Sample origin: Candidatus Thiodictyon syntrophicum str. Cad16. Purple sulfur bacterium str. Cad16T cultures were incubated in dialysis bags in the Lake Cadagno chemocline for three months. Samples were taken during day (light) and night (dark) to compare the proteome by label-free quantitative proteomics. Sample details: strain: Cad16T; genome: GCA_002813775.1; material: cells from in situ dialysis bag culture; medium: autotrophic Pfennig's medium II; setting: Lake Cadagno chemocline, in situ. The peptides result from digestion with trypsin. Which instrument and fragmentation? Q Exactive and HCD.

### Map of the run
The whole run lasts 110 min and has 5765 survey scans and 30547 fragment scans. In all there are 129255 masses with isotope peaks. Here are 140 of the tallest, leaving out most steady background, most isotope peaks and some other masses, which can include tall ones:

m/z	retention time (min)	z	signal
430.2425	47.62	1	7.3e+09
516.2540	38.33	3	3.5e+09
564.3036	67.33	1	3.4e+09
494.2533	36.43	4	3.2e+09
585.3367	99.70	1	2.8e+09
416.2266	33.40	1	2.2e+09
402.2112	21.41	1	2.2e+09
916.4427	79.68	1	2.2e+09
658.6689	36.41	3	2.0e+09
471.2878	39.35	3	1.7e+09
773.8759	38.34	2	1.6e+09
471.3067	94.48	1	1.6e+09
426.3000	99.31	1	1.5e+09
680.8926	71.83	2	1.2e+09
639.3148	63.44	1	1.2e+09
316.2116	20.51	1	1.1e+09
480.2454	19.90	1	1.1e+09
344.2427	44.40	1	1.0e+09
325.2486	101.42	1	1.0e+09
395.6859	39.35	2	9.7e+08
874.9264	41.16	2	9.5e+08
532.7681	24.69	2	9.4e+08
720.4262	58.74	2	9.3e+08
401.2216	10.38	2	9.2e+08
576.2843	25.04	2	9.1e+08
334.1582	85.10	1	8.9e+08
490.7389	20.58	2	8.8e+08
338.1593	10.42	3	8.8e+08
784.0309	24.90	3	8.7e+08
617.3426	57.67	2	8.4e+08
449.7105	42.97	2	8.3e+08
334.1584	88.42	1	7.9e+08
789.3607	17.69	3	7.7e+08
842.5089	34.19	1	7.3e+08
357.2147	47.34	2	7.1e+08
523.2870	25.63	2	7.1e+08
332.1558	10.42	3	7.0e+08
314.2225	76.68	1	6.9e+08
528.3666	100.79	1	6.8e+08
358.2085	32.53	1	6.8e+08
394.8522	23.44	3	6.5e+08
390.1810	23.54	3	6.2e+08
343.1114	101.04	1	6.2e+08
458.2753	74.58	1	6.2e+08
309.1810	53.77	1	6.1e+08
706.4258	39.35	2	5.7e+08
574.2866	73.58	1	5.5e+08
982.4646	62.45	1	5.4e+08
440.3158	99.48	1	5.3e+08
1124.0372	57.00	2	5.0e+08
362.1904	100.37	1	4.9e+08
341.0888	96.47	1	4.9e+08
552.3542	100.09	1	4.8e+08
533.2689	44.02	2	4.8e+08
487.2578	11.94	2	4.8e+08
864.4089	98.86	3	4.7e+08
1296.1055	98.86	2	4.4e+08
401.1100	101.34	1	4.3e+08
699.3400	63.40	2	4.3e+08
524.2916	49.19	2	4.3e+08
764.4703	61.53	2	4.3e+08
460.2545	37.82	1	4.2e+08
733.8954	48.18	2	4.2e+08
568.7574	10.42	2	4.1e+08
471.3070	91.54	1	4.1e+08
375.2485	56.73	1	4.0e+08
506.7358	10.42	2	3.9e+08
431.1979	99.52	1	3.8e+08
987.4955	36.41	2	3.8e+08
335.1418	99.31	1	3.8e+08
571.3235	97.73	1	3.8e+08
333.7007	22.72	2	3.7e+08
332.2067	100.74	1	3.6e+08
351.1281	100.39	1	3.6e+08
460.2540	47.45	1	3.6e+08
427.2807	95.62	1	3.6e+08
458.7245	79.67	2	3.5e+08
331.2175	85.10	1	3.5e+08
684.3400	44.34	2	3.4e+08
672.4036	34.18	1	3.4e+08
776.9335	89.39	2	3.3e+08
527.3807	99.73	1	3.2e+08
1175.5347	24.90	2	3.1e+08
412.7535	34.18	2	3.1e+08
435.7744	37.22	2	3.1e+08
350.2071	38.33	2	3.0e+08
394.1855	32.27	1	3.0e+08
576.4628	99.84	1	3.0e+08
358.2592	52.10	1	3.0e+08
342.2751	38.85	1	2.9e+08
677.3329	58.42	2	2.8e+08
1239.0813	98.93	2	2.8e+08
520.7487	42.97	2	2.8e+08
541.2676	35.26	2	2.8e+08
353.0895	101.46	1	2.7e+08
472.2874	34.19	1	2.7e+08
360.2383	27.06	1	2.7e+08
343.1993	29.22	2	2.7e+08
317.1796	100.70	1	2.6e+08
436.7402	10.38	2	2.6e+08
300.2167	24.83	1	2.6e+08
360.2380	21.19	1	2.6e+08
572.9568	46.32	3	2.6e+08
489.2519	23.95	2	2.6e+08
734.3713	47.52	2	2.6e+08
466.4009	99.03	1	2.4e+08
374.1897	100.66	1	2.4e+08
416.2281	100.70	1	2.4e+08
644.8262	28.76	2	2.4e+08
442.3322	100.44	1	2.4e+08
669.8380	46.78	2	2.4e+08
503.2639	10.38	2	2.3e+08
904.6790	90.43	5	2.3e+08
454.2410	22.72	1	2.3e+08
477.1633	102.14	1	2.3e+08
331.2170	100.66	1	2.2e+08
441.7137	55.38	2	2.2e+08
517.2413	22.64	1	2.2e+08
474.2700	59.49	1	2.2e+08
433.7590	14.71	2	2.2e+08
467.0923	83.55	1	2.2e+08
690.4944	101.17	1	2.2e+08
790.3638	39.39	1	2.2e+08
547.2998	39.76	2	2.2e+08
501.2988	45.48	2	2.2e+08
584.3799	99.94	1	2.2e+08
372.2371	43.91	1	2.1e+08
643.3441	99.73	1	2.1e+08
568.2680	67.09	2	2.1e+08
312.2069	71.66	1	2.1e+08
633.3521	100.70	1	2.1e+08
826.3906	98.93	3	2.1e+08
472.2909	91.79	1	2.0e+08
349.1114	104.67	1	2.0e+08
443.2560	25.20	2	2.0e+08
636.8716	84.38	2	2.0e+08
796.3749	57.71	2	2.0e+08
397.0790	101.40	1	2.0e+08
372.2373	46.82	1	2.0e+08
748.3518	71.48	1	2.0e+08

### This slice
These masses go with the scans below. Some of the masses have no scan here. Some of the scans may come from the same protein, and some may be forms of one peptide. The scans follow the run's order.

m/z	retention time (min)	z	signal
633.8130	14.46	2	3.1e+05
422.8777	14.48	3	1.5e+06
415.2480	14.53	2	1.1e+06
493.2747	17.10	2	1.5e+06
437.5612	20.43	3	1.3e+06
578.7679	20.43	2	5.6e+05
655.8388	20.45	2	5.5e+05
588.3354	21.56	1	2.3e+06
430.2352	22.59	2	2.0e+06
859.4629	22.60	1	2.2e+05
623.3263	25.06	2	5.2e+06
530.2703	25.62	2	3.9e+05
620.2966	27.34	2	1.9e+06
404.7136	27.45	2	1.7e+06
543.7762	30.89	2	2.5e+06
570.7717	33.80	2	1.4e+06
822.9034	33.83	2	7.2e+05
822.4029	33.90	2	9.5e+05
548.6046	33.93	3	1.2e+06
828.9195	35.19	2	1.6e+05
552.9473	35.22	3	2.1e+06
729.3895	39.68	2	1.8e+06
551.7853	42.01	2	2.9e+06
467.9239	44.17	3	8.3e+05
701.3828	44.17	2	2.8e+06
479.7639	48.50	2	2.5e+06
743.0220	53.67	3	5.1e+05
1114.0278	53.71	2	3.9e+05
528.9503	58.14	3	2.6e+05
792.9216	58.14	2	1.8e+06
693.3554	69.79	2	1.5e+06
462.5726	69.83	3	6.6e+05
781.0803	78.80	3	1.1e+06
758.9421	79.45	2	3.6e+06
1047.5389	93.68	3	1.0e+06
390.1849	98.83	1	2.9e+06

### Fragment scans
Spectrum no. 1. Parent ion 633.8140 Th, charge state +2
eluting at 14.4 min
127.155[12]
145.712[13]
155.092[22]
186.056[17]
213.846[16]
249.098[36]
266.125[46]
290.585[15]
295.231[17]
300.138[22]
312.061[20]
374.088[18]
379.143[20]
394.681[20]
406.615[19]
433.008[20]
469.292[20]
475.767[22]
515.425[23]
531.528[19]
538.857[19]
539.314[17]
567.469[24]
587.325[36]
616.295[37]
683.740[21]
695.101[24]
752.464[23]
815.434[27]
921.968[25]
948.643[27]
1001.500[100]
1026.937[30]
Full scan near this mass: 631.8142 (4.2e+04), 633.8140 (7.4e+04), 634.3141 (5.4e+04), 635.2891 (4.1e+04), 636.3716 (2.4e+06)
Proposed sequence: HQADLDAAAQAR
Match probability: 90%
Protein: OmpA-like domain-containing protein (THSYN_00905, A0A2K8U286, Candidatus Thiodictyon)
Assignments:
* 1001.50 = y10
* 266.13 = b2
* 587.33 = y6
* 249.10 = b2-17
* 815.43 = y8

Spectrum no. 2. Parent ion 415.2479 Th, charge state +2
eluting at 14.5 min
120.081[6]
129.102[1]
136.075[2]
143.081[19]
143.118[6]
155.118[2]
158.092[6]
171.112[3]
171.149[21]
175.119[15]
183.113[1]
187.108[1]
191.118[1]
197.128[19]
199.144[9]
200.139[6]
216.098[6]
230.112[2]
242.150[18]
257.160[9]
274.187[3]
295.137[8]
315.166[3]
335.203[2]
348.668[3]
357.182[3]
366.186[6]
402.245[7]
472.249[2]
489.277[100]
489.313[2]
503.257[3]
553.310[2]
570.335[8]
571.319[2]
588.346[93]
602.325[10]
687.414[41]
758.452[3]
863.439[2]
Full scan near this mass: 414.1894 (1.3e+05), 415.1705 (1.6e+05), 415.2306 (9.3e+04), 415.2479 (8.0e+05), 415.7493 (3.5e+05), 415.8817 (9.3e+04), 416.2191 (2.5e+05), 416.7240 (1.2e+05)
Proposed sequence: AAVVSQVR
Match probability: 99%
Protein: OmpA-like domain-containing protein (THSYN_00905, A0A2K8U286, Candidatus Thiodictyon)
Assignments:
* 489.28 = y4
* 588.35 = y5
* 687.41 = y6
* 171.15 = internal-VV-28
* 143.08 = b2
* 242.15 = b3
* 175.12 = y1
* 199.14 = internal-VV
* 257.16 = y2-17
* 570.34 = y5-18
* 402.25 = y3
* 143.12 = internal-AV-28
* 158.09 = y1-17
* 216.10 = internal-SQ
* 274.19 = y2
* 171.11 = internal-AV
* 758.45 = y7
* 315.17 = internal-VSQ
* 571.32 = y5-17
* 472.25 = y4-17
* 335.20 = y6-18^2
* 187.11 = internal-VS

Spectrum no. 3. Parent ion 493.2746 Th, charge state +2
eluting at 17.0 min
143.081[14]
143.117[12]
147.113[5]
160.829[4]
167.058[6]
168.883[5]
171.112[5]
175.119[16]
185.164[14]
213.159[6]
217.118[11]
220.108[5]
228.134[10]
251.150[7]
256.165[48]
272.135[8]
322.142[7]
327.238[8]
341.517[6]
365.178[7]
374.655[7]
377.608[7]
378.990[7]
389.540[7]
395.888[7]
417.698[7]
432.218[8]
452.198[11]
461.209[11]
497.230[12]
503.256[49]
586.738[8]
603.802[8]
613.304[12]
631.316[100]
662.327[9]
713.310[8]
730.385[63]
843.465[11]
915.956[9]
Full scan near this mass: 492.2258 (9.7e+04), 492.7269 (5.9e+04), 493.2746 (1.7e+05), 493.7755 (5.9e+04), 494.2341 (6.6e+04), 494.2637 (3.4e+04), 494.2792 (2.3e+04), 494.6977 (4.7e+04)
Proposed sequence: AALVQAQER
Match probability: 99%
Protein: OmpA-like domain-containing protein (THSYN_00905, A0A2K8U286, Candidatus Thiodictyon)
Assignments:
* 631.32 = y5
* 730.39 = y6
* 503.26 = y4
* 256.17 = b3
* 175.12 = y1
* 143.08 = b2
* 185.16 = internal-LV-28
* 613.30 = y5-18
* 843.47 = y7
* 228.13 = internal-VQ
* 432.22 = y3
* 213.16 = internal-LV

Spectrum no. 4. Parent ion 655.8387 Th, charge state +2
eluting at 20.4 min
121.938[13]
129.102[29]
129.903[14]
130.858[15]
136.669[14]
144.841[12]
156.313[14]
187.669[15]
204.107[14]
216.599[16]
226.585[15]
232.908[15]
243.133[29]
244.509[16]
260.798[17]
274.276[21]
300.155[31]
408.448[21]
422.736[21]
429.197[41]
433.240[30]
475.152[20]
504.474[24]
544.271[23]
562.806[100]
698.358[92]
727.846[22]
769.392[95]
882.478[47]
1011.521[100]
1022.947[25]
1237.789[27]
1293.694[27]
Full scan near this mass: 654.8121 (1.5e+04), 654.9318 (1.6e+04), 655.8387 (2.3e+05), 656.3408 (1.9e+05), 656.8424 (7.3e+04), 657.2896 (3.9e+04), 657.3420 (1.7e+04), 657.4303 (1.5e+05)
Proposed sequence: ADLELAHQASQK
Match probability: 99%
Protein: OmpA-like domain-containing protein (THSYN_00905, A0A2K8U286, Candidatus Thiodictyon)
Assignments:
* 1011.52 = y9
* 562.81 = y10^2
* 769.39 = y7
* 698.36 = y6
* 882.48 = y8
* 429.20 = b4
* 300.16 = b3
* 433.24 = y4
* 243.13 = internal-LE
* 129.10 = y1-18
* 544.27 = y5-17

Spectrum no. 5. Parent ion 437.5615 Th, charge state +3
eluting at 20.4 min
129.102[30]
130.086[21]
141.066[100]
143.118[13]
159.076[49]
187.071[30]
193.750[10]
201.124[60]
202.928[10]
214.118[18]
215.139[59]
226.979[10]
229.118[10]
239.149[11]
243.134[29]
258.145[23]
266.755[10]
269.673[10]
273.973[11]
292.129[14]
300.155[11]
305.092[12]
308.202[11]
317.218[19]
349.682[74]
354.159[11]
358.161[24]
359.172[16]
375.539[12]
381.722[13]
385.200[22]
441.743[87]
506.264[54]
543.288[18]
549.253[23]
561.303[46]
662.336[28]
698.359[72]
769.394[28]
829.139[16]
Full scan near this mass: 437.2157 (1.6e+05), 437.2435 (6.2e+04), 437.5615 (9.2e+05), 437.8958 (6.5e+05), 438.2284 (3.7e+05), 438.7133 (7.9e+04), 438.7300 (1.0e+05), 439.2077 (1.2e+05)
Same neutral mass as scan 4, in a different charge state and at about the same time. The peaks in common include that scan's b3, y6 and y7.
Proposed sequence: ADLELAHQASQK
Match probability: 99%
Protein: OmpA-like domain-containing protein (THSYN_00905, A0A2K8U286, Candidatus Thiodictyon)
Assignments:
* 441.74 = y8^2
* 349.68 = y6^2
* 698.36 = y6
* 201.12 = internal-DL-28
* 215.14 = internal-LE-28
* 506.26 = y9^2
* 159.08 = a2
* 561.30 = y5
* 187.07 = b2
* 129.10 = y1-18
* 243.13 = internal-LE
* 769.39 = y7
* 358.16 = internal-DLE
* 258.15 = y2-17
* 385.20 = y7^2
* 130.09 = y1-17
* 543.29 = y5-18
* 375.54 = y10^3
* 300.16 = b3
* 229.12 = internal-DL

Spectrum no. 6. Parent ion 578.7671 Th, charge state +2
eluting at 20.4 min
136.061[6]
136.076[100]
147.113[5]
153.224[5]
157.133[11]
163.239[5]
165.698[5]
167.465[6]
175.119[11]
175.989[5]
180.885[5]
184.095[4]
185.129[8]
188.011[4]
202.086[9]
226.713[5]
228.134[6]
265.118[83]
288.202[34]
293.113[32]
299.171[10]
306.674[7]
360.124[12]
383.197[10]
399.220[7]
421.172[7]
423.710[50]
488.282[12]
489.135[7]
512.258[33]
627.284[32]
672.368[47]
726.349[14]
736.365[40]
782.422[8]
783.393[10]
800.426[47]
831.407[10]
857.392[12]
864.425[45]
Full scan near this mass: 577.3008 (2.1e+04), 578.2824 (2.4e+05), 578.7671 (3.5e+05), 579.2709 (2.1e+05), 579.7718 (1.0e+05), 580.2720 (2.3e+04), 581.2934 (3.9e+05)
Proposed sequence: YEQTM(ox)AELR
Match probability: 95%
Protein: OmpA-like domain-containing protein (THSYN_00905, A0A2K8U286, Candidatus Thiodictyon)
Assignments:
* 136.08 = immonium Y
* 265.12 = a2
* 423.71 = y7-18^2
* 800.43 = y7-64
* 672.37 = y6-64
* 864.43 = y7
* 736.37 = y6
* 288.20 = y2
* 293.11 = b2
* 488.28 = y4
* 175.12 = y1
* 421.17 = b3
Probable second peptide in the scan: ALNMVDAHER/2 at m/z 578.28, with b2 185.13, b3 299.17, y4 512.26, y5 627.28, y6 726.35, y7 857.39

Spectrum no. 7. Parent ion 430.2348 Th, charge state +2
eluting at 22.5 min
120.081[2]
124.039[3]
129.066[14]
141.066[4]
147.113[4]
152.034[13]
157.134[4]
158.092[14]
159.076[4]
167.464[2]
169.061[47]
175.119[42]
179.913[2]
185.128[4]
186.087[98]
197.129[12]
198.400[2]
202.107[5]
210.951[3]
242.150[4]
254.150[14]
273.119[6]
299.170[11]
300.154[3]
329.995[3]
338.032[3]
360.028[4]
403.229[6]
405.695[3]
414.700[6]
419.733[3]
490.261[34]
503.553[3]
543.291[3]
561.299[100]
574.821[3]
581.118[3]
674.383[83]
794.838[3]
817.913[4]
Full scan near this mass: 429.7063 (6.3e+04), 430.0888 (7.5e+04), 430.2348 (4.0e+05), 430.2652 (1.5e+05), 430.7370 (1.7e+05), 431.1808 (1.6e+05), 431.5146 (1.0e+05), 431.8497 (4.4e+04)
Proposed sequence: GQIASLDR
Match probability: 99%
Protein: OmpA-like domain-containing protein (THSYN_00905, A0A2K8U286, Candidatus Thiodictyon)
Assignments:
* 561.30 = y5
* 186.09 = b2
* 674.38 = y6
* 169.06 = b2-17
* 175.12 = y1
* 490.26 = y4
* 158.09 = a2
* 299.17 = b3
* 273.12 = y2-17
* 403.23 = y3
* 157.13 = internal-IA-28
* 141.07 = internal-AS-18
* 242.15 = internal-QI
* 185.13 = internal-IA
* 159.08 = internal-AS
* 543.29 = y5-18

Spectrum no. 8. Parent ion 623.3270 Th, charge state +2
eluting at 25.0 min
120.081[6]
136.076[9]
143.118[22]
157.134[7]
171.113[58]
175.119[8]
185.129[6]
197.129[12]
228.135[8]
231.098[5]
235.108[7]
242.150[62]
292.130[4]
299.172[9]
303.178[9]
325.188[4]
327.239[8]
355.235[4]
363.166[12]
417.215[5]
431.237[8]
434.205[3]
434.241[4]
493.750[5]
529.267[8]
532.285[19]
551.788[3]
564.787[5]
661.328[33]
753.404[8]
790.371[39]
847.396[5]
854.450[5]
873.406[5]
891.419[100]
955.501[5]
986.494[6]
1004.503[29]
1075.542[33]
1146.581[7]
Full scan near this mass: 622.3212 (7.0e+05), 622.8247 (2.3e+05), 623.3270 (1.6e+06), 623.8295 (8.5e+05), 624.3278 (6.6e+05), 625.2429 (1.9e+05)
Proposed sequence: VAALTEETQGAR
Match probability: 99%
Protein: OmpA-like domain-containing protein (THSYN_00905, A0A2K8U286, Candidatus Thiodictyon)
Assignments:
* 891.42 = y8
* 242.15 = b3
* 171.11 = b2
* 790.37 = y7
* 661.33 = y6
* 1075.54 = y10
* 1004.50 = y9
* 143.12 = a2
* 532.29 = y5
* 303.18 = y3
* 529.27 = y10-18^2
* 327.24 = a4
* 431.24 = y4
* 175.12 = y1
* 1146.58 = y11
* 157.13 = internal-AL-28
* 185.13 = internal-AL
* 986.49 = y9-18
* 873.41 = y8-18
* 493.75 = y9-18^2
* 564.79 = y11-18^2
* 231.10 = internal-TE
* 355.24 = b4

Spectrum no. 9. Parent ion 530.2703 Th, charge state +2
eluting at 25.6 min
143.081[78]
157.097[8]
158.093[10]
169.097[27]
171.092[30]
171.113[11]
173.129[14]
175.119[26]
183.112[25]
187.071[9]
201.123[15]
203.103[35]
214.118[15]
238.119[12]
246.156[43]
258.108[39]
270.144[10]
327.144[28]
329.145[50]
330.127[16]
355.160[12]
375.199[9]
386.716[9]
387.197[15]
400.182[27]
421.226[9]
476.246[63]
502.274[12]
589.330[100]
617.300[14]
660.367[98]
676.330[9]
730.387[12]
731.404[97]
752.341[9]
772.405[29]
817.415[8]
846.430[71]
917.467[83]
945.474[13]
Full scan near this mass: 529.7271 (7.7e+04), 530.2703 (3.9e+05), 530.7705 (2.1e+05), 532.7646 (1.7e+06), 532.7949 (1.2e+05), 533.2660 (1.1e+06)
Proposed sequence: AAADAALTEAR
Match probability: 90%
Protein: OmpA-like domain-containing protein (THSYN_00905, A0A2K8U286, Candidatus Thiodictyon)
Assignments:
* 589.33 = y5
* 660.37 = y6
* 731.40 = y7
* 917.47 = y9
* 143.08 = b2
* 846.43 = y8
* 476.25 = y4
* 329.15 = b4
* 246.16 = y2
* 258.11 = internal-AAD
* 400.18 = b5
* 175.12 = y1
* 214.12 = b3
* 158.09 = y1-17
* 187.07 = internal-AD
* 375.20 = y3

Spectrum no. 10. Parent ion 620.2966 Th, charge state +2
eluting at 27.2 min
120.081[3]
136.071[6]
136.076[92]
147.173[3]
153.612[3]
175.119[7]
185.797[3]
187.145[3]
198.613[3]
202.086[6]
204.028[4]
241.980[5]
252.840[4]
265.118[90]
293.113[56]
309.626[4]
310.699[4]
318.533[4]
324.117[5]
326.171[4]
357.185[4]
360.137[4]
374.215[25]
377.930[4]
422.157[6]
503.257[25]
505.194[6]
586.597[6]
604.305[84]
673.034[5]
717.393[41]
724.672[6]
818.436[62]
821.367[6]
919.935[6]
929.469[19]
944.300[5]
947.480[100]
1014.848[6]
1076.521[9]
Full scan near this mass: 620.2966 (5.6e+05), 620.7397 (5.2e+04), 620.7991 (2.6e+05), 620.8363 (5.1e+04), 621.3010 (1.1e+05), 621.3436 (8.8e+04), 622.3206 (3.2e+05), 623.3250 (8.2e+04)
Proposed sequence: YEETLTEAQR
Match probability: 99%
Protein: OmpA-like domain-containing protein (THSYN_00905, A0A2K8U286, Candidatus Thiodictyon)
Assignments:
* 947.48 = y8
* 136.08 = immonium Y
* 265.12 = a2
* 604.31 = y5
* 818.44 = y7
* 293.11 = b2
* 717.39 = y6
* 503.26 = y4
* 374.22 = y3
* 929.47 = y8-18
* 1076.52 = y9
* 175.12 = y1
* 422.16 = b3
* 505.19 = b4-18
* 357.19 = y3-17

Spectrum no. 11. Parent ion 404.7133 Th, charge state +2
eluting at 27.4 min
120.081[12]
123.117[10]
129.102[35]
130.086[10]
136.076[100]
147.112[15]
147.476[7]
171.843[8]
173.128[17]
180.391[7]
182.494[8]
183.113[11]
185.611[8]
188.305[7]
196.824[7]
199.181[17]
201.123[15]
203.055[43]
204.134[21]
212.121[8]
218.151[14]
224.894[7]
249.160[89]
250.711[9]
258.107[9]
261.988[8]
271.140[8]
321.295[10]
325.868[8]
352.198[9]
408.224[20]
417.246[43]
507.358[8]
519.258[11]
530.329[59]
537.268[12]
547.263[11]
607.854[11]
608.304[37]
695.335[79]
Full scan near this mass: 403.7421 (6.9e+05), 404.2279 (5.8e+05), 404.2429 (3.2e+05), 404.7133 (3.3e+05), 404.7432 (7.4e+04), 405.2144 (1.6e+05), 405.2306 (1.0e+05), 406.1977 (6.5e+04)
Proposed sequence: LSAEGFGK
Match probability: 99%
Protein: OmpA-like domain-containing protein (THSYN_00905, A0A2K8U286, Candidatus Thiodictyon)
Assignments:
* 695.34 = y7
* 608.30 = y6
* 129.10 = y1-18
* 204.13 = y2
* 408.22 = y4
* 173.13 = a2
* 147.11 = y1
* 201.12 = b2
* 120.08 = immonium F
* 537.27 = y5
* 519.26 = y5-18
* 183.11 = b2-18
* 130.09 = y1-17
* 258.11 = internal-AEG

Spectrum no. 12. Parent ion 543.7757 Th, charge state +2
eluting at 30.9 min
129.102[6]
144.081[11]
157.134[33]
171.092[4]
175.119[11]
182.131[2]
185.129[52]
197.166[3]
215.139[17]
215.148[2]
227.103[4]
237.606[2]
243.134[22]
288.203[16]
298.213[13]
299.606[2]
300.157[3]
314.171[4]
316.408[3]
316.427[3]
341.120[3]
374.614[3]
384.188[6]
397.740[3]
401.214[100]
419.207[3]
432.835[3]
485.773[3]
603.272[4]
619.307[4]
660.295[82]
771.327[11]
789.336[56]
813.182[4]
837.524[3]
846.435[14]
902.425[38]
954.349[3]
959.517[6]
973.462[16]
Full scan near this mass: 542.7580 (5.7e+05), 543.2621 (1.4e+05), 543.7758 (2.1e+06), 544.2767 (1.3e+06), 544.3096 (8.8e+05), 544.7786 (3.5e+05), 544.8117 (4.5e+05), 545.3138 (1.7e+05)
Proposed sequence: LALEGSDPER
Match probability: 99%
Protein: OmpA-like domain-containing protein (THSYN_00905, A0A2K8U286, Candidatus Thiodictyon)
Assignments:
* 401.21 = y3
* 660.30 = y6
* 789.34 = y7
* 185.13 = b2
* 902.43 = y8
* 157.13 = a2
* 243.13 = internal-LE
* 215.14 = internal-LE-28
* 973.46 = y9
* 298.21 = b3
* 771.33 = y7-18
* 175.12 = y1
* 384.19 = y3-17
* 314.17 = internal-ALE
* 227.10 = internal-PE
* 603.27 = y5
* 300.16 = internal-LEG

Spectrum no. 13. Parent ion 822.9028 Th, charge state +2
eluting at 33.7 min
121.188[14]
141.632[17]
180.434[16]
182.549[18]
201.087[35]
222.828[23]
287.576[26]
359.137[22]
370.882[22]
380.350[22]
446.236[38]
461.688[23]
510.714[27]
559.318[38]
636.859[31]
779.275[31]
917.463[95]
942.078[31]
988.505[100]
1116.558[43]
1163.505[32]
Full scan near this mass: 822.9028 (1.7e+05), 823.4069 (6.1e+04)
Proposed sequence: AEAQQQAEQTLAAER selected as M+1
Match probability: 90%
Protein: OmpA-like domain-containing protein (THSYN_00905, A0A2K8U286, Candidatus Thiodictyon)
Assignments:
* 988.51 = y9
* 917.46 = y8
* 1116.56 = y10
* 446.24 = y4
* 559.32 = y5
* 201.09 = b2

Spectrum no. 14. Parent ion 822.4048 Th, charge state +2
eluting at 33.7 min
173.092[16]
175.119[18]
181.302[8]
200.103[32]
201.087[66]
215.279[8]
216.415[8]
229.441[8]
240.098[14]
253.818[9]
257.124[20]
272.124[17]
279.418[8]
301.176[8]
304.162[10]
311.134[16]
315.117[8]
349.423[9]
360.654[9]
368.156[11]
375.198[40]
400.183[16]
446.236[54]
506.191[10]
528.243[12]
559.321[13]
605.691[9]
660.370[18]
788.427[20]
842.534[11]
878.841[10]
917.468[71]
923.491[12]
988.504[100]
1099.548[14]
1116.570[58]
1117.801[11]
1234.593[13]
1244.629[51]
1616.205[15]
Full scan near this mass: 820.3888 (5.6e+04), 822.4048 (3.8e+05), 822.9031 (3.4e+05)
Proposed sequence: AEAQQQAEQTLAAER
Match probability: 99%
Protein: OmpA-like domain-containing protein (THSYN_00905, A0A2K8U286, Candidatus Thiodictyon)
Assignments:
* 988.50 = y9
* 917.47 = y8
* 201.09 = b2
* 1116.57 = y10
* 446.24 = y4
* 1244.63 = y11
* 375.20 = y3
* 200.10 = internal-AQ
* 257.12 = internal-QQ
* 788.43 = y7
* 175.12 = y1
* 660.37 = y6
* 272.12 = b3
* 173.09 = a2
* 400.18 = b4
* 1099.55 = y10-17
* 559.32 = y5
* 528.24 = b5
* 304.16 = y2

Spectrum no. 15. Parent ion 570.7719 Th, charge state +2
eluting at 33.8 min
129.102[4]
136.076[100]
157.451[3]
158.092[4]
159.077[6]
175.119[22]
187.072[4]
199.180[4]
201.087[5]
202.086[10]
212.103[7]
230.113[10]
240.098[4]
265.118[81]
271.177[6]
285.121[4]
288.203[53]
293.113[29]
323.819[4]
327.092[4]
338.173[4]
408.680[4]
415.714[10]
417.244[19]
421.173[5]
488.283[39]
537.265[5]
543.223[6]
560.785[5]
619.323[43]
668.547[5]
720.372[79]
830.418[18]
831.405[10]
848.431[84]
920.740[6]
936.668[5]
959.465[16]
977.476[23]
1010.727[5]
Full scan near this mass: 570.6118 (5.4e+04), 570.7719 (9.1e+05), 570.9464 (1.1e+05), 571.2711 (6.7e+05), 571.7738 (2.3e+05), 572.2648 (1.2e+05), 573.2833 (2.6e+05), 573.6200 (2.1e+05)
Relative to scan 6, the neutral mass is about 15.99 Da lighter. The peaks in common include scan 6's b2, b3, y1, y2 and y4. Shifted by that mass: that scan's y6 to 720.37, y7 to 848.43.
Proposed sequence: YEQTMAELR
Match probability: 99%
Protein: OmpA-like domain-containing protein (THSYN_00905, A0A2K8U286, Candidatus Thiodictyon)
Assignments:
* 136.08 = immonium Y
* 848.43 = y7
* 265.12 = a2
* 720.37 = y6
* 288.20 = y2
* 619.32 = y5
* 488.28 = y4
* 293.11 = b2
* 977.48 = y8
* 175.12 = y1
* 417.24 = y3
* 830.42 = y7-18
* 959.47 = y8-18
* 415.71 = y7-18^2
* 831.41 = y7-17
* 230.11 = internal-QT
* 212.10 = internal-QT-18
* 271.18 = y2-17
* 421.17 = b3
* 201.09 = internal-AE
* 158.09 = y1-17

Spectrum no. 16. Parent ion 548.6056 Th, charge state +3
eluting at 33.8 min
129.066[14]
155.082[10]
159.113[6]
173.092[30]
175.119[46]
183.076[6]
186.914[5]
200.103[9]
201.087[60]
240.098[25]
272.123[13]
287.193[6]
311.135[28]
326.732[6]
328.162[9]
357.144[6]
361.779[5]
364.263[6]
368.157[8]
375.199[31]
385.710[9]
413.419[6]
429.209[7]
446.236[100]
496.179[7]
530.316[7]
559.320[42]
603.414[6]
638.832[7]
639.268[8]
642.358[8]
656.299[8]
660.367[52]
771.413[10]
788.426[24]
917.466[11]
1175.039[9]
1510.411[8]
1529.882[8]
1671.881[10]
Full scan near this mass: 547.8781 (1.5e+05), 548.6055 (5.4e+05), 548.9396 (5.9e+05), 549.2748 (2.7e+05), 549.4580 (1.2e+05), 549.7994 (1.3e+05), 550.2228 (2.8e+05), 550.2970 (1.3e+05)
The same neutral mass as scan 14, in a different charge state and at about the same time. Recurring here: scan 14's b3, y1, y3, y4, y5, y6, y7 and y8.
Proposed sequence: AEAQQQAEQTLAAER
Match probability: 99%
Protein: OmpA-like domain-containing protein (THSYN_00905, A0A2K8U286, Candidatus Thiodictyon)
Assignments:
* 446.24 = y4
* 201.09 = b2
* 660.37 = y6
* 175.12 = y1
* 559.32 = y5
* 375.20 = y3
* 173.09 = a2
* 788.43 = y7
* 272.12 = b3
* 917.47 = y8
* 200.10 = internal-AQ
* 328.16 = internal-AQQ
* 385.71 = y7-18^2
* 656.30 = b6
* 642.36 = y6-18
* 639.27 = b6-17
* 429.21 = y4-17
* 183.08 = b2-18

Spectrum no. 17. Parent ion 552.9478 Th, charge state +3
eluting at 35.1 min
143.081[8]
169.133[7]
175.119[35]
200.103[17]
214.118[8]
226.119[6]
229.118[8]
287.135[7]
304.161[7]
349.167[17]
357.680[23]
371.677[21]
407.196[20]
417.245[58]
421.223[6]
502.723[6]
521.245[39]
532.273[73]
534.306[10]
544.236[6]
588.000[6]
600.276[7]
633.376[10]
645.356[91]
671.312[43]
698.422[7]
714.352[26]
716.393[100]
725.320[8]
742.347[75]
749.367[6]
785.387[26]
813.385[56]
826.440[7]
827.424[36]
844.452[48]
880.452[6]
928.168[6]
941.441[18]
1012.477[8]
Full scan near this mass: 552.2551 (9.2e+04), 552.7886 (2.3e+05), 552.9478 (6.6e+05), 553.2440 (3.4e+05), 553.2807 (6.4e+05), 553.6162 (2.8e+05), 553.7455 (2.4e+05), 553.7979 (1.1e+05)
Proposed sequence: AAERDQAAQALDLER
Match probability: 99%
Protein: OmpA-like domain-containing protein (THSYN_00905, A0A2K8U286, Candidatus Thiodictyon)
Assignments:
* 716.39 = y6
* 645.36 = y5
* 742.35 = b7
* 532.27 = y4
* 417.25 = y3
* 813.39 = b8
* 844.45 = y7
* 671.31 = b6
* 827.42 = y7-17
* 175.12 = y1
* 785.39 = a8
* 714.35 = a7
* 371.68 = b7^2
* 407.20 = b8^2
* 941.44 = b9
* 200.10 = internal-QA
* 229.12 = internal-LD
* 725.32 = b7-17
* 1012.48 = b10
* 143.08 = b2
* 287.14 = y2-17
* 304.16 = y2
* 826.44 = y7-18
* 749.37 = y13-17^2

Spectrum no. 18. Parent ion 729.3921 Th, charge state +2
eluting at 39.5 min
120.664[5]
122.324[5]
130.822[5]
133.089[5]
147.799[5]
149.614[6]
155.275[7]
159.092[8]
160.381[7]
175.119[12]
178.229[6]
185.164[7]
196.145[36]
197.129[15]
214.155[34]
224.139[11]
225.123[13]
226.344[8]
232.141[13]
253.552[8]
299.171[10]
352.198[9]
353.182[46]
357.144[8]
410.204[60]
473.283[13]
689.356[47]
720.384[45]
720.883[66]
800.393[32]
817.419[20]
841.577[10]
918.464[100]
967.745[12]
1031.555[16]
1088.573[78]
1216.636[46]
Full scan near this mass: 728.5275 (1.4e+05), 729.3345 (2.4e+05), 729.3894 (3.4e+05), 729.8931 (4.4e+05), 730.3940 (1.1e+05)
Proposed sequence: QLQGLTQSEQGLR
Match probability: 99%
Protein: OmpA-like domain-containing protein (THSYN_00905, A0A2K8U286, Candidatus Thiodictyon)
Assignments:
* 918.46 = y8
* 1088.57 = y10
* 720.88 = parent-17^2
* 410.20 = b4-17
* 689.36 = y6
* 1216.64 = y11
* 353.18 = b3-17
* 720.38 = parent-18^2
* 214.16 = a2
* 800.39 = y7-17
* 817.42 = y7
* 1031.56 = y9
* 473.28 = y4
* 225.12 = b2-17
* 175.12 = y1
* 224.14 = b2-18
* 299.17 = internal-LQG
* 352.20 = b3-18

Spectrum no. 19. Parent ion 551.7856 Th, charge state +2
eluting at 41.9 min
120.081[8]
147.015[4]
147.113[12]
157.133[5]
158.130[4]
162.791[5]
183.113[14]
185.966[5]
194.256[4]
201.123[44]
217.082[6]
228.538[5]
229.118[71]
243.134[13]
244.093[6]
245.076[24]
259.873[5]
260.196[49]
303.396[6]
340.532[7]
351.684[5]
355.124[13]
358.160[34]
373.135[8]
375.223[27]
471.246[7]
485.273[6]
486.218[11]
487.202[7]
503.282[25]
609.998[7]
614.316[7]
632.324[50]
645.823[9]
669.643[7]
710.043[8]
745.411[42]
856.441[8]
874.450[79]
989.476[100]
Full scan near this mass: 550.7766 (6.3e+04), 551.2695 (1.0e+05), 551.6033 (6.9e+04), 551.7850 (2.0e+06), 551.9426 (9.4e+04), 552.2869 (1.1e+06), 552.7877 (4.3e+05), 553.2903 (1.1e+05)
Proposed sequence: IDELEQDLK
Match probability: 99%
Protein: OmpA-like domain-containing protein (THSYN_00905, A0A2K8U286, Candidatus Thiodictyon)
Assignments:
* 989.48 = y8
* 874.45 = y7
* 229.12 = b2
* 632.32 = y5
* 260.20 = y2
* 201.12 = a2
* 745.41 = y6
* 358.16 = b3
* 375.22 = y3
* 503.28 = y4
* 245.08 = internal-DE
* 243.13 = internal-EL
* 355.12 = internal-EQD-18
* 147.11 = y1
* 486.22 = internal-LEQD
* 373.14 = internal-EQD
* 856.44 = y7-18
* 471.25 = b4
* 614.32 = y5-18
* 487.20 = internal-DELE
* 217.08 = internal-DE-28
* 485.27 = y4-18
* 244.09 = internal-QD

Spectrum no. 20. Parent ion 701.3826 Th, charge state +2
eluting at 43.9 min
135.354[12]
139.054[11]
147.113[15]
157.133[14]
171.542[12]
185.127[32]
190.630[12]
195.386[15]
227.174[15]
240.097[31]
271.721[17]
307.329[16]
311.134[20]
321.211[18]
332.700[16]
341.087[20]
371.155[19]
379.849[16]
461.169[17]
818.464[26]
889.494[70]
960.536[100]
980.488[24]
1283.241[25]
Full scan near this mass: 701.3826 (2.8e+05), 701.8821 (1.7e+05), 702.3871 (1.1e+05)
Proposed sequence: LAEQAAAVSETALK
Match probability: 90%
Protein: OmpA-like domain-containing protein (THSYN_00905, A0A2K8U286, Candidatus Thiodictyon)
Assignments:
* 960.54 = y10
* 889.49 = y9
* 185.13 = b2
* 818.46 = y8
* 147.11 = y1
* 157.13 = a2

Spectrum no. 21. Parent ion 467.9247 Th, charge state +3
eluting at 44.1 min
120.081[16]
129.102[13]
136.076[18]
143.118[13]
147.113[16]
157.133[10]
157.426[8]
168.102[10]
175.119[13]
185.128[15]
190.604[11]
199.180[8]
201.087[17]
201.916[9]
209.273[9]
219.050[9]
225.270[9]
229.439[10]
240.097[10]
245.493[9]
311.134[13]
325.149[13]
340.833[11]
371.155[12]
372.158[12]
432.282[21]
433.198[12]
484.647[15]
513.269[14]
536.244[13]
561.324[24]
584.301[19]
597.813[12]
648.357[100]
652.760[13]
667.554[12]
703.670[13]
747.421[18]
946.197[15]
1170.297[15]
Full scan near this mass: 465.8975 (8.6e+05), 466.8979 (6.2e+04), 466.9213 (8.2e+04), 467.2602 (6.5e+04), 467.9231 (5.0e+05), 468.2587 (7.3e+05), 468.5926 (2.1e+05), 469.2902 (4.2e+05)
Proposed sequence: LAEQAAAVSETALK
Match probability: 99%
Protein: OmpA-like domain-containing protein (THSYN_00905, A0A2K8U286, Candidatus Thiodictyon)
Assignments:
* 648.36 = y6
* 561.32 = y5
* 432.28 = y4
* 584.30 = b6
* 747.42 = y7
* 147.11 = y1
* 185.13 = b2
* 513.27 = b5
* 129.10 = y1-18
* 157.13 = a2

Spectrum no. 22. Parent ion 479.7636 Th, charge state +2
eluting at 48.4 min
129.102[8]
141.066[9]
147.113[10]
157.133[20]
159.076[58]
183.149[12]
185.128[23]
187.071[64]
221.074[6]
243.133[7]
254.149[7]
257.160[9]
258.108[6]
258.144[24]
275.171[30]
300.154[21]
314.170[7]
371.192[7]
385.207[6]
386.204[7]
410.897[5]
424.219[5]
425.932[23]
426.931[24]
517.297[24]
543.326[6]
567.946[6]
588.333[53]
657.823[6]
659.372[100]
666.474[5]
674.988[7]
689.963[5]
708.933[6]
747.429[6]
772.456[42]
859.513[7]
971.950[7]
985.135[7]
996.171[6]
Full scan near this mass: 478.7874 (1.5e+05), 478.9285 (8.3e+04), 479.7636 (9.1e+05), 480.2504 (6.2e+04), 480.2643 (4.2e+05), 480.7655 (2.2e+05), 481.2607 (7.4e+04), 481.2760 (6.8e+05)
Proposed sequence: DALAALEQK
Match probability: 99%
Protein: OmpA-like domain-containing protein (THSYN_00905, A0A2K8U286, Candidatus Thiodictyon)
Assignments:
* 659.37 = y6
* 187.07 = b2
* 159.08 = a2
* 588.33 = y5
* 772.46 = y7
* 275.17 = y2
* 258.14 = y2-17
* 517.30 = y4
* 185.13 = internal-AL
* 300.15 = b3
* 157.13 = internal-AL-28
* 147.11 = y1
* 257.16 = y2-18
* 129.10 = y1-18
* 243.13 = internal-LE
* 314.17 = internal-ALE
* 386.20 = y3-18
* 371.19 = b4
* 258.11 = internal-EQ
* 385.21 = internal-AALE
* 424.22 = b5-18

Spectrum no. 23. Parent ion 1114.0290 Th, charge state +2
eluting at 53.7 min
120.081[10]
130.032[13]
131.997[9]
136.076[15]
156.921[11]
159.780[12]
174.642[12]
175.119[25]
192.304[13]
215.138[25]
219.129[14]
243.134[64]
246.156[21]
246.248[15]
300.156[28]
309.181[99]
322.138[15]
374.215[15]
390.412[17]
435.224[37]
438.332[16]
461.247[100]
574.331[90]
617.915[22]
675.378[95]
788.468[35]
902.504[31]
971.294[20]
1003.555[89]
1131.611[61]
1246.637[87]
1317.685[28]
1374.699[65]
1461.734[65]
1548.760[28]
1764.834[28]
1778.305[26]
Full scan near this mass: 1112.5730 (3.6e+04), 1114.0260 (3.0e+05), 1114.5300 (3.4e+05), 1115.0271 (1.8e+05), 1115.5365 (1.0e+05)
Proposed sequence: LEGYTDSSGADQTNLTLSQAR
Match probability: 99%
Protein: OmpA-like domain-containing protein (THSYN_00905, A0A2K8U286, Candidatus Thiodictyon)
Assignments:
* 461.25 = y4
* 675.38 = y6
* 574.33 = y5
* 1003.56 = y9
* 1246.64 = y11
* 1461.73 = y14
* 1374.70 = y13
* 243.13 = b2
* 1131.61 = y10
* 788.47 = y7
* 902.50 = y8
* 1317.69 = y12
* 1548.76 = y15
* 1764.83 = y17
* 300.16 = b3
* 175.12 = y1
* 215.14 = a2
* 246.16 = y2
* 322.14 = internal-GYT
* 374.22 = y3
* 136.08 = immonium Y

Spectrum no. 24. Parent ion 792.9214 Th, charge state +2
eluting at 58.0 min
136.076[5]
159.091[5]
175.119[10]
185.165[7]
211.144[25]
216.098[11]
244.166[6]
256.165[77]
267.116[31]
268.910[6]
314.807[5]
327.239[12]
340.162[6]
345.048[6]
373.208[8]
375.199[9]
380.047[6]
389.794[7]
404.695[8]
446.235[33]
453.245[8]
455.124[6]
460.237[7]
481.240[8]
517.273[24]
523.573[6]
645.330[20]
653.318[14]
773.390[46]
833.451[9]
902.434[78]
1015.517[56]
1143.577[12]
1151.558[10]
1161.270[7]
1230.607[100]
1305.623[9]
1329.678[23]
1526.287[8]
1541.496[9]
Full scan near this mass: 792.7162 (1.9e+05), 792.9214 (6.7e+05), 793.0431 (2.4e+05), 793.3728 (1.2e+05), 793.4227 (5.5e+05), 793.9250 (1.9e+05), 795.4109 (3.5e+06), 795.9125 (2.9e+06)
Proposed sequence: AALVSQLEQQAAAER
Match probability: 99%
Protein: OmpA-like domain-containing protein (THSYN_00905, A0A2K8U286, Candidatus Thiodictyon)
Assignments:
* 1230.61 = y11
* 902.43 = y8
* 256.17 = b3
* 1015.52 = y9
* 773.39 = y7
* 446.24 = y4
* 517.27 = y5
* 1329.68 = y12
* 645.33 = y6
* 1143.58 = y10
* 216.10 = internal-SQ
* 175.12 = y1
* 375.20 = y3

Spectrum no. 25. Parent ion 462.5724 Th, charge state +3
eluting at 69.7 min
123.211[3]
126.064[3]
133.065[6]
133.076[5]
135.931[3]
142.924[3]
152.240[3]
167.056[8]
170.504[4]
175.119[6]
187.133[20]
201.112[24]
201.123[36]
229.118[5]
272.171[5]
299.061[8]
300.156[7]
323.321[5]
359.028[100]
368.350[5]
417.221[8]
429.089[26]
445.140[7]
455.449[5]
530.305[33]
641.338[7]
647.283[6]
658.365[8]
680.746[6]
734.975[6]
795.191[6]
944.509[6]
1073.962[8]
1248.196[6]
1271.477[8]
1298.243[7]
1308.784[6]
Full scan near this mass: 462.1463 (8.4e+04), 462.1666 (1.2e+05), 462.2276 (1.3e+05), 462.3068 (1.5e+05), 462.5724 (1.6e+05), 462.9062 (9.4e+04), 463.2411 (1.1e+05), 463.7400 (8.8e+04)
Proposed sequence: DLEGEIAQLNQR
Match probability: 90%
Protein: OmpA-like domain-containing protein (THSYN_00905, A0A2K8U286, Candidatus Thiodictyon)
Assignments:
* 201.12 = a2
* 530.31 = y4
* 658.37 = y5
* 417.22 = y3
* 641.34 = y5-17
* 300.16 = internal-LEG
* 175.12 = y1
* 229.12 = b2

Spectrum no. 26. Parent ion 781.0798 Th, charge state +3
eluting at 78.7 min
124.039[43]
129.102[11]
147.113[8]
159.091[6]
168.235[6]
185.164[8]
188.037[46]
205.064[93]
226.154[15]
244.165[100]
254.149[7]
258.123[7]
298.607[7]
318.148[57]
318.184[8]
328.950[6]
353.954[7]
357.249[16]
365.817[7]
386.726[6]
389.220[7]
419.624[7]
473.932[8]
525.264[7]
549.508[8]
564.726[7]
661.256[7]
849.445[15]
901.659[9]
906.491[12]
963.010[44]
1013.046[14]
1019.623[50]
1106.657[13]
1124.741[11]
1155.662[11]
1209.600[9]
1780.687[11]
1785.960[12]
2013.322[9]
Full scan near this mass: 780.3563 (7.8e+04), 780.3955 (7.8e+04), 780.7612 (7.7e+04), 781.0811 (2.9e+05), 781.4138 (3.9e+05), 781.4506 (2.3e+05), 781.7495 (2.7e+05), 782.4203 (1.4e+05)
Proposed sequence: GM(ox)LVNLGDEQLHFTTGAAILPK
Match probability: 90%
Protein: OmpA-like domain-containing protein (THSYN_00905, A0A2K8U286, Candidatus Thiodictyon)
Assignments:
* 244.17 = y2
* 205.06 = b2
* 318.15 = b3
* 963.01 = y18^2
* 357.25 = y3
* 849.45 = y16^2
* 226.15 = y2-18
* 129.10 = y1-18
* 147.11 = y1
* 254.15 = b3-64

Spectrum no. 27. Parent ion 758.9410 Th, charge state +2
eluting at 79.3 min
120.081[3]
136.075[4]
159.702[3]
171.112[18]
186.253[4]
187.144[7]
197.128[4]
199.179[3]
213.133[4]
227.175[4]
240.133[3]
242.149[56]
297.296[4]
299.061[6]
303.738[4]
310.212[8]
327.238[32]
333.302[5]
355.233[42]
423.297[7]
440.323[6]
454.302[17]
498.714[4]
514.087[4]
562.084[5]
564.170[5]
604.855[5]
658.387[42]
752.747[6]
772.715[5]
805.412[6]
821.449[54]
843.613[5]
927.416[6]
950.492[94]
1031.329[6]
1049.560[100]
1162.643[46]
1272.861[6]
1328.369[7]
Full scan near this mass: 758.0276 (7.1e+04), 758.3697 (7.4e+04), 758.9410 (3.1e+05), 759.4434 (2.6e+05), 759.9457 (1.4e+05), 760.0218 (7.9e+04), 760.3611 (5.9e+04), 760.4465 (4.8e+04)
Proposed sequence: IGALLVEYPTLTAR
Match probability: 99%
Protein: OmpA-like domain-containing protein (THSYN_00905, A0A2K8U286, Candidatus Thiodictyon)
Assignments:
* 1049.56 = y9
* 950.49 = y8
* 242.15 = b3
* 821.45 = y7
* 1162.64 = y10
* 355.23 = b4
* 658.39 = y6
* 327.24 = a4
* 171.11 = b2
* 136.08 = immonium Y
* 227.18 = internal-LL
* 199.18 = internal-LL-28

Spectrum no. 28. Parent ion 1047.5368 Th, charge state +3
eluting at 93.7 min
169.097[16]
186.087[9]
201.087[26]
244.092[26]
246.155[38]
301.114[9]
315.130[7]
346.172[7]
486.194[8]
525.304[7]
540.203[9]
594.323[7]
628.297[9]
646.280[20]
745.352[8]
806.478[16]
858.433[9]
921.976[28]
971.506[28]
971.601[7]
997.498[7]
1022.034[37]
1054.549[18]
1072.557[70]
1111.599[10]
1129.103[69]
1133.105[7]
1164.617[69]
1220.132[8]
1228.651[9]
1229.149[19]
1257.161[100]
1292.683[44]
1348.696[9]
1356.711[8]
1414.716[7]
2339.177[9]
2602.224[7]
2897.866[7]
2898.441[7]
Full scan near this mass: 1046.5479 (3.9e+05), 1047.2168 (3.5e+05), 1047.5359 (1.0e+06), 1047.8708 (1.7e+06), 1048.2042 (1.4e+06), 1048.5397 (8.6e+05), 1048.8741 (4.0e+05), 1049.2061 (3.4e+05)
Proposed sequence: AELDQAGQALTTVQAQLSAAVAAATQDRDAR
Match probability: 90%
Protein: OmpA-like domain-containing protein (THSYN_00905, A0A2K8U286, Candidatus Thiodictyon)
Assignments:
* 1257.16 = y25^2
* 1072.56 = y21^2
* 1129.10 = y22^2
* 1164.62 = y23^2
* 1292.68 = y26^2
* 246.16 = y2
* 1022.03 = y20^2
* 921.98 = y18^2
* 971.51 = y19^2
* 244.09 = internal-DQ
* 201.09 = b2
* 1229.15 = y24^2 iso1
* 186.09 = internal-GQ
* 628.30 = b6
* 1228.65 = y24^2
* 1356.71 = y27^2
* 1220.13 = y24-17^2
* 997.50 = b10
* 315.13 = internal-DQA

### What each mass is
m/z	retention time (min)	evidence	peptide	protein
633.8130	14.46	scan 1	HQADLDAAAQAR	OmpA-like domain-containing protein (A0A2K8U286)
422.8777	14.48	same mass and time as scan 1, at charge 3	HQADLDAAAQAR	OmpA-like domain-containing protein (A0A2K8U286)
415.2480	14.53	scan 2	AAVVSQVR	OmpA-like domain-containing protein (A0A2K8U286)
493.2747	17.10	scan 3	AALVQAQER	OmpA-like domain-containing protein (A0A2K8U286)
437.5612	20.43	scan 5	ADLELAHQASQK	OmpA-like domain-containing protein (A0A2K8U286)
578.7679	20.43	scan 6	YEQTM(ox)AELR	OmpA-like domain-containing protein (A0A2K8U286)
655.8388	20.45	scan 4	ADLELAHQASQK	OmpA-like domain-containing protein (A0A2K8U286)
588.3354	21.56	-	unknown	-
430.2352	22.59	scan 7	GQIASLDR	OmpA-like domain-containing protein (A0A2K8U286)
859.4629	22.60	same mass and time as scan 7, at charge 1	GQIASLDR	OmpA-like domain-containing protein (A0A2K8U286)
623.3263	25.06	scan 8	VAALTEETQGAR	OmpA-like domain-containing protein (A0A2K8U286)
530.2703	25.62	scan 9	AAADAALTEAR	OmpA-like domain-containing protein (A0A2K8U286)
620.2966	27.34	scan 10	YEETLTEAQR	OmpA-like domain-containing protein (A0A2K8U286)
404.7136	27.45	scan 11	LSAEGFGK	OmpA-like domain-containing protein (A0A2K8U286)
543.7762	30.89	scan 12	LALEGSDPER	OmpA-like domain-containing protein (A0A2K8U286)
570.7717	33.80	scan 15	YEQTMAELR	OmpA-like domain-containing protein (A0A2K8U286)
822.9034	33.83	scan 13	AEAQQQAEQTLAAER selected as M+1	OmpA-like domain-containing protein (A0A2K8U286)
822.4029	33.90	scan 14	AEAQQQAEQTLAAER	OmpA-like domain-containing protein (A0A2K8U286)
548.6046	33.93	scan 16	AEAQQQAEQTLAAER	OmpA-like domain-containing protein (A0A2K8U286)
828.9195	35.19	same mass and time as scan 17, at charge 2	AAERDQAAQALDLER	OmpA-like domain-containing protein (A0A2K8U286)
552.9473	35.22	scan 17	AAERDQAAQALDLER	OmpA-like domain-containing protein (A0A2K8U286)
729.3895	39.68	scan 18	QLQGLTQSEQGLR	OmpA-like domain-containing protein (A0A2K8U286)
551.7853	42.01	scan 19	IDELEQDLK	OmpA-like domain-containing protein (A0A2K8U286)
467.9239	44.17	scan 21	LAEQAAAVSETALK	OmpA-like domain-containing protein (A0A2K8U286)
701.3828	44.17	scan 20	LAEQAAAVSETALK	OmpA-like domain-containing protein (A0A2K8U286)
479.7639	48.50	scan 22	DALAALEQK	OmpA-like domain-containing protein (A0A2K8U286)
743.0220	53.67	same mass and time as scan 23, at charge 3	LEGYTDSSGADQTNLTLSQAR	OmpA-like domain-containing protein (A0A2K8U286)
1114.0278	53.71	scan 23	LEGYTDSSGADQTNLTLSQAR	OmpA-like domain-containing protein (A0A2K8U286)
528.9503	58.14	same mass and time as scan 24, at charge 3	AALVSQLEQQAAAER	OmpA-like domain-containing protein (A0A2K8U286)
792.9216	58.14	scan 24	AALVSQLEQQAAAER	OmpA-like domain-containing protein (A0A2K8U286)
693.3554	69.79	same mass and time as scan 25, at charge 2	DLEGEIAQLNQR	OmpA-like domain-containing protein (A0A2K8U286)
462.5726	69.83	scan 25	DLEGEIAQLNQR	OmpA-like domain-containing protein (A0A2K8U286)
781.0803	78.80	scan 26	GM(ox)LVNLGDEQLHFTTGAAILPK	OmpA-like domain-containing protein (A0A2K8U286)
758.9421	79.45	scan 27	IGALLVEYPTLTAR	OmpA-like domain-containing protein (A0A2K8U286)
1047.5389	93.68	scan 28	AELDQAGQALTTVQAQLSAAVAAATQDRDAR	OmpA-like domain-containing protein (A0A2K8U286)
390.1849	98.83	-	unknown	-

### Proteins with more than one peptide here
- Scans 1, 2, 3, 4, 5, 6, 7, 8, 9, 10, 11, 12, 13, 14, 15, 16, 17, 18, 19, 20, 21, 22, 23, 24, 25, 26, 27 and 28: 23 peptides of OmpA-like domain-containing protein (THSYN_00905, A0A2K8U286, Candidatus Thiodictyon). These scans cover residues 38-51, 58-70, 148-159, 163-174, 202-247, 280-290, 293-353, 364-372, 378-387, 394-408, 416-430, 434-441, 458-522 and 540-547 of its 575 residues.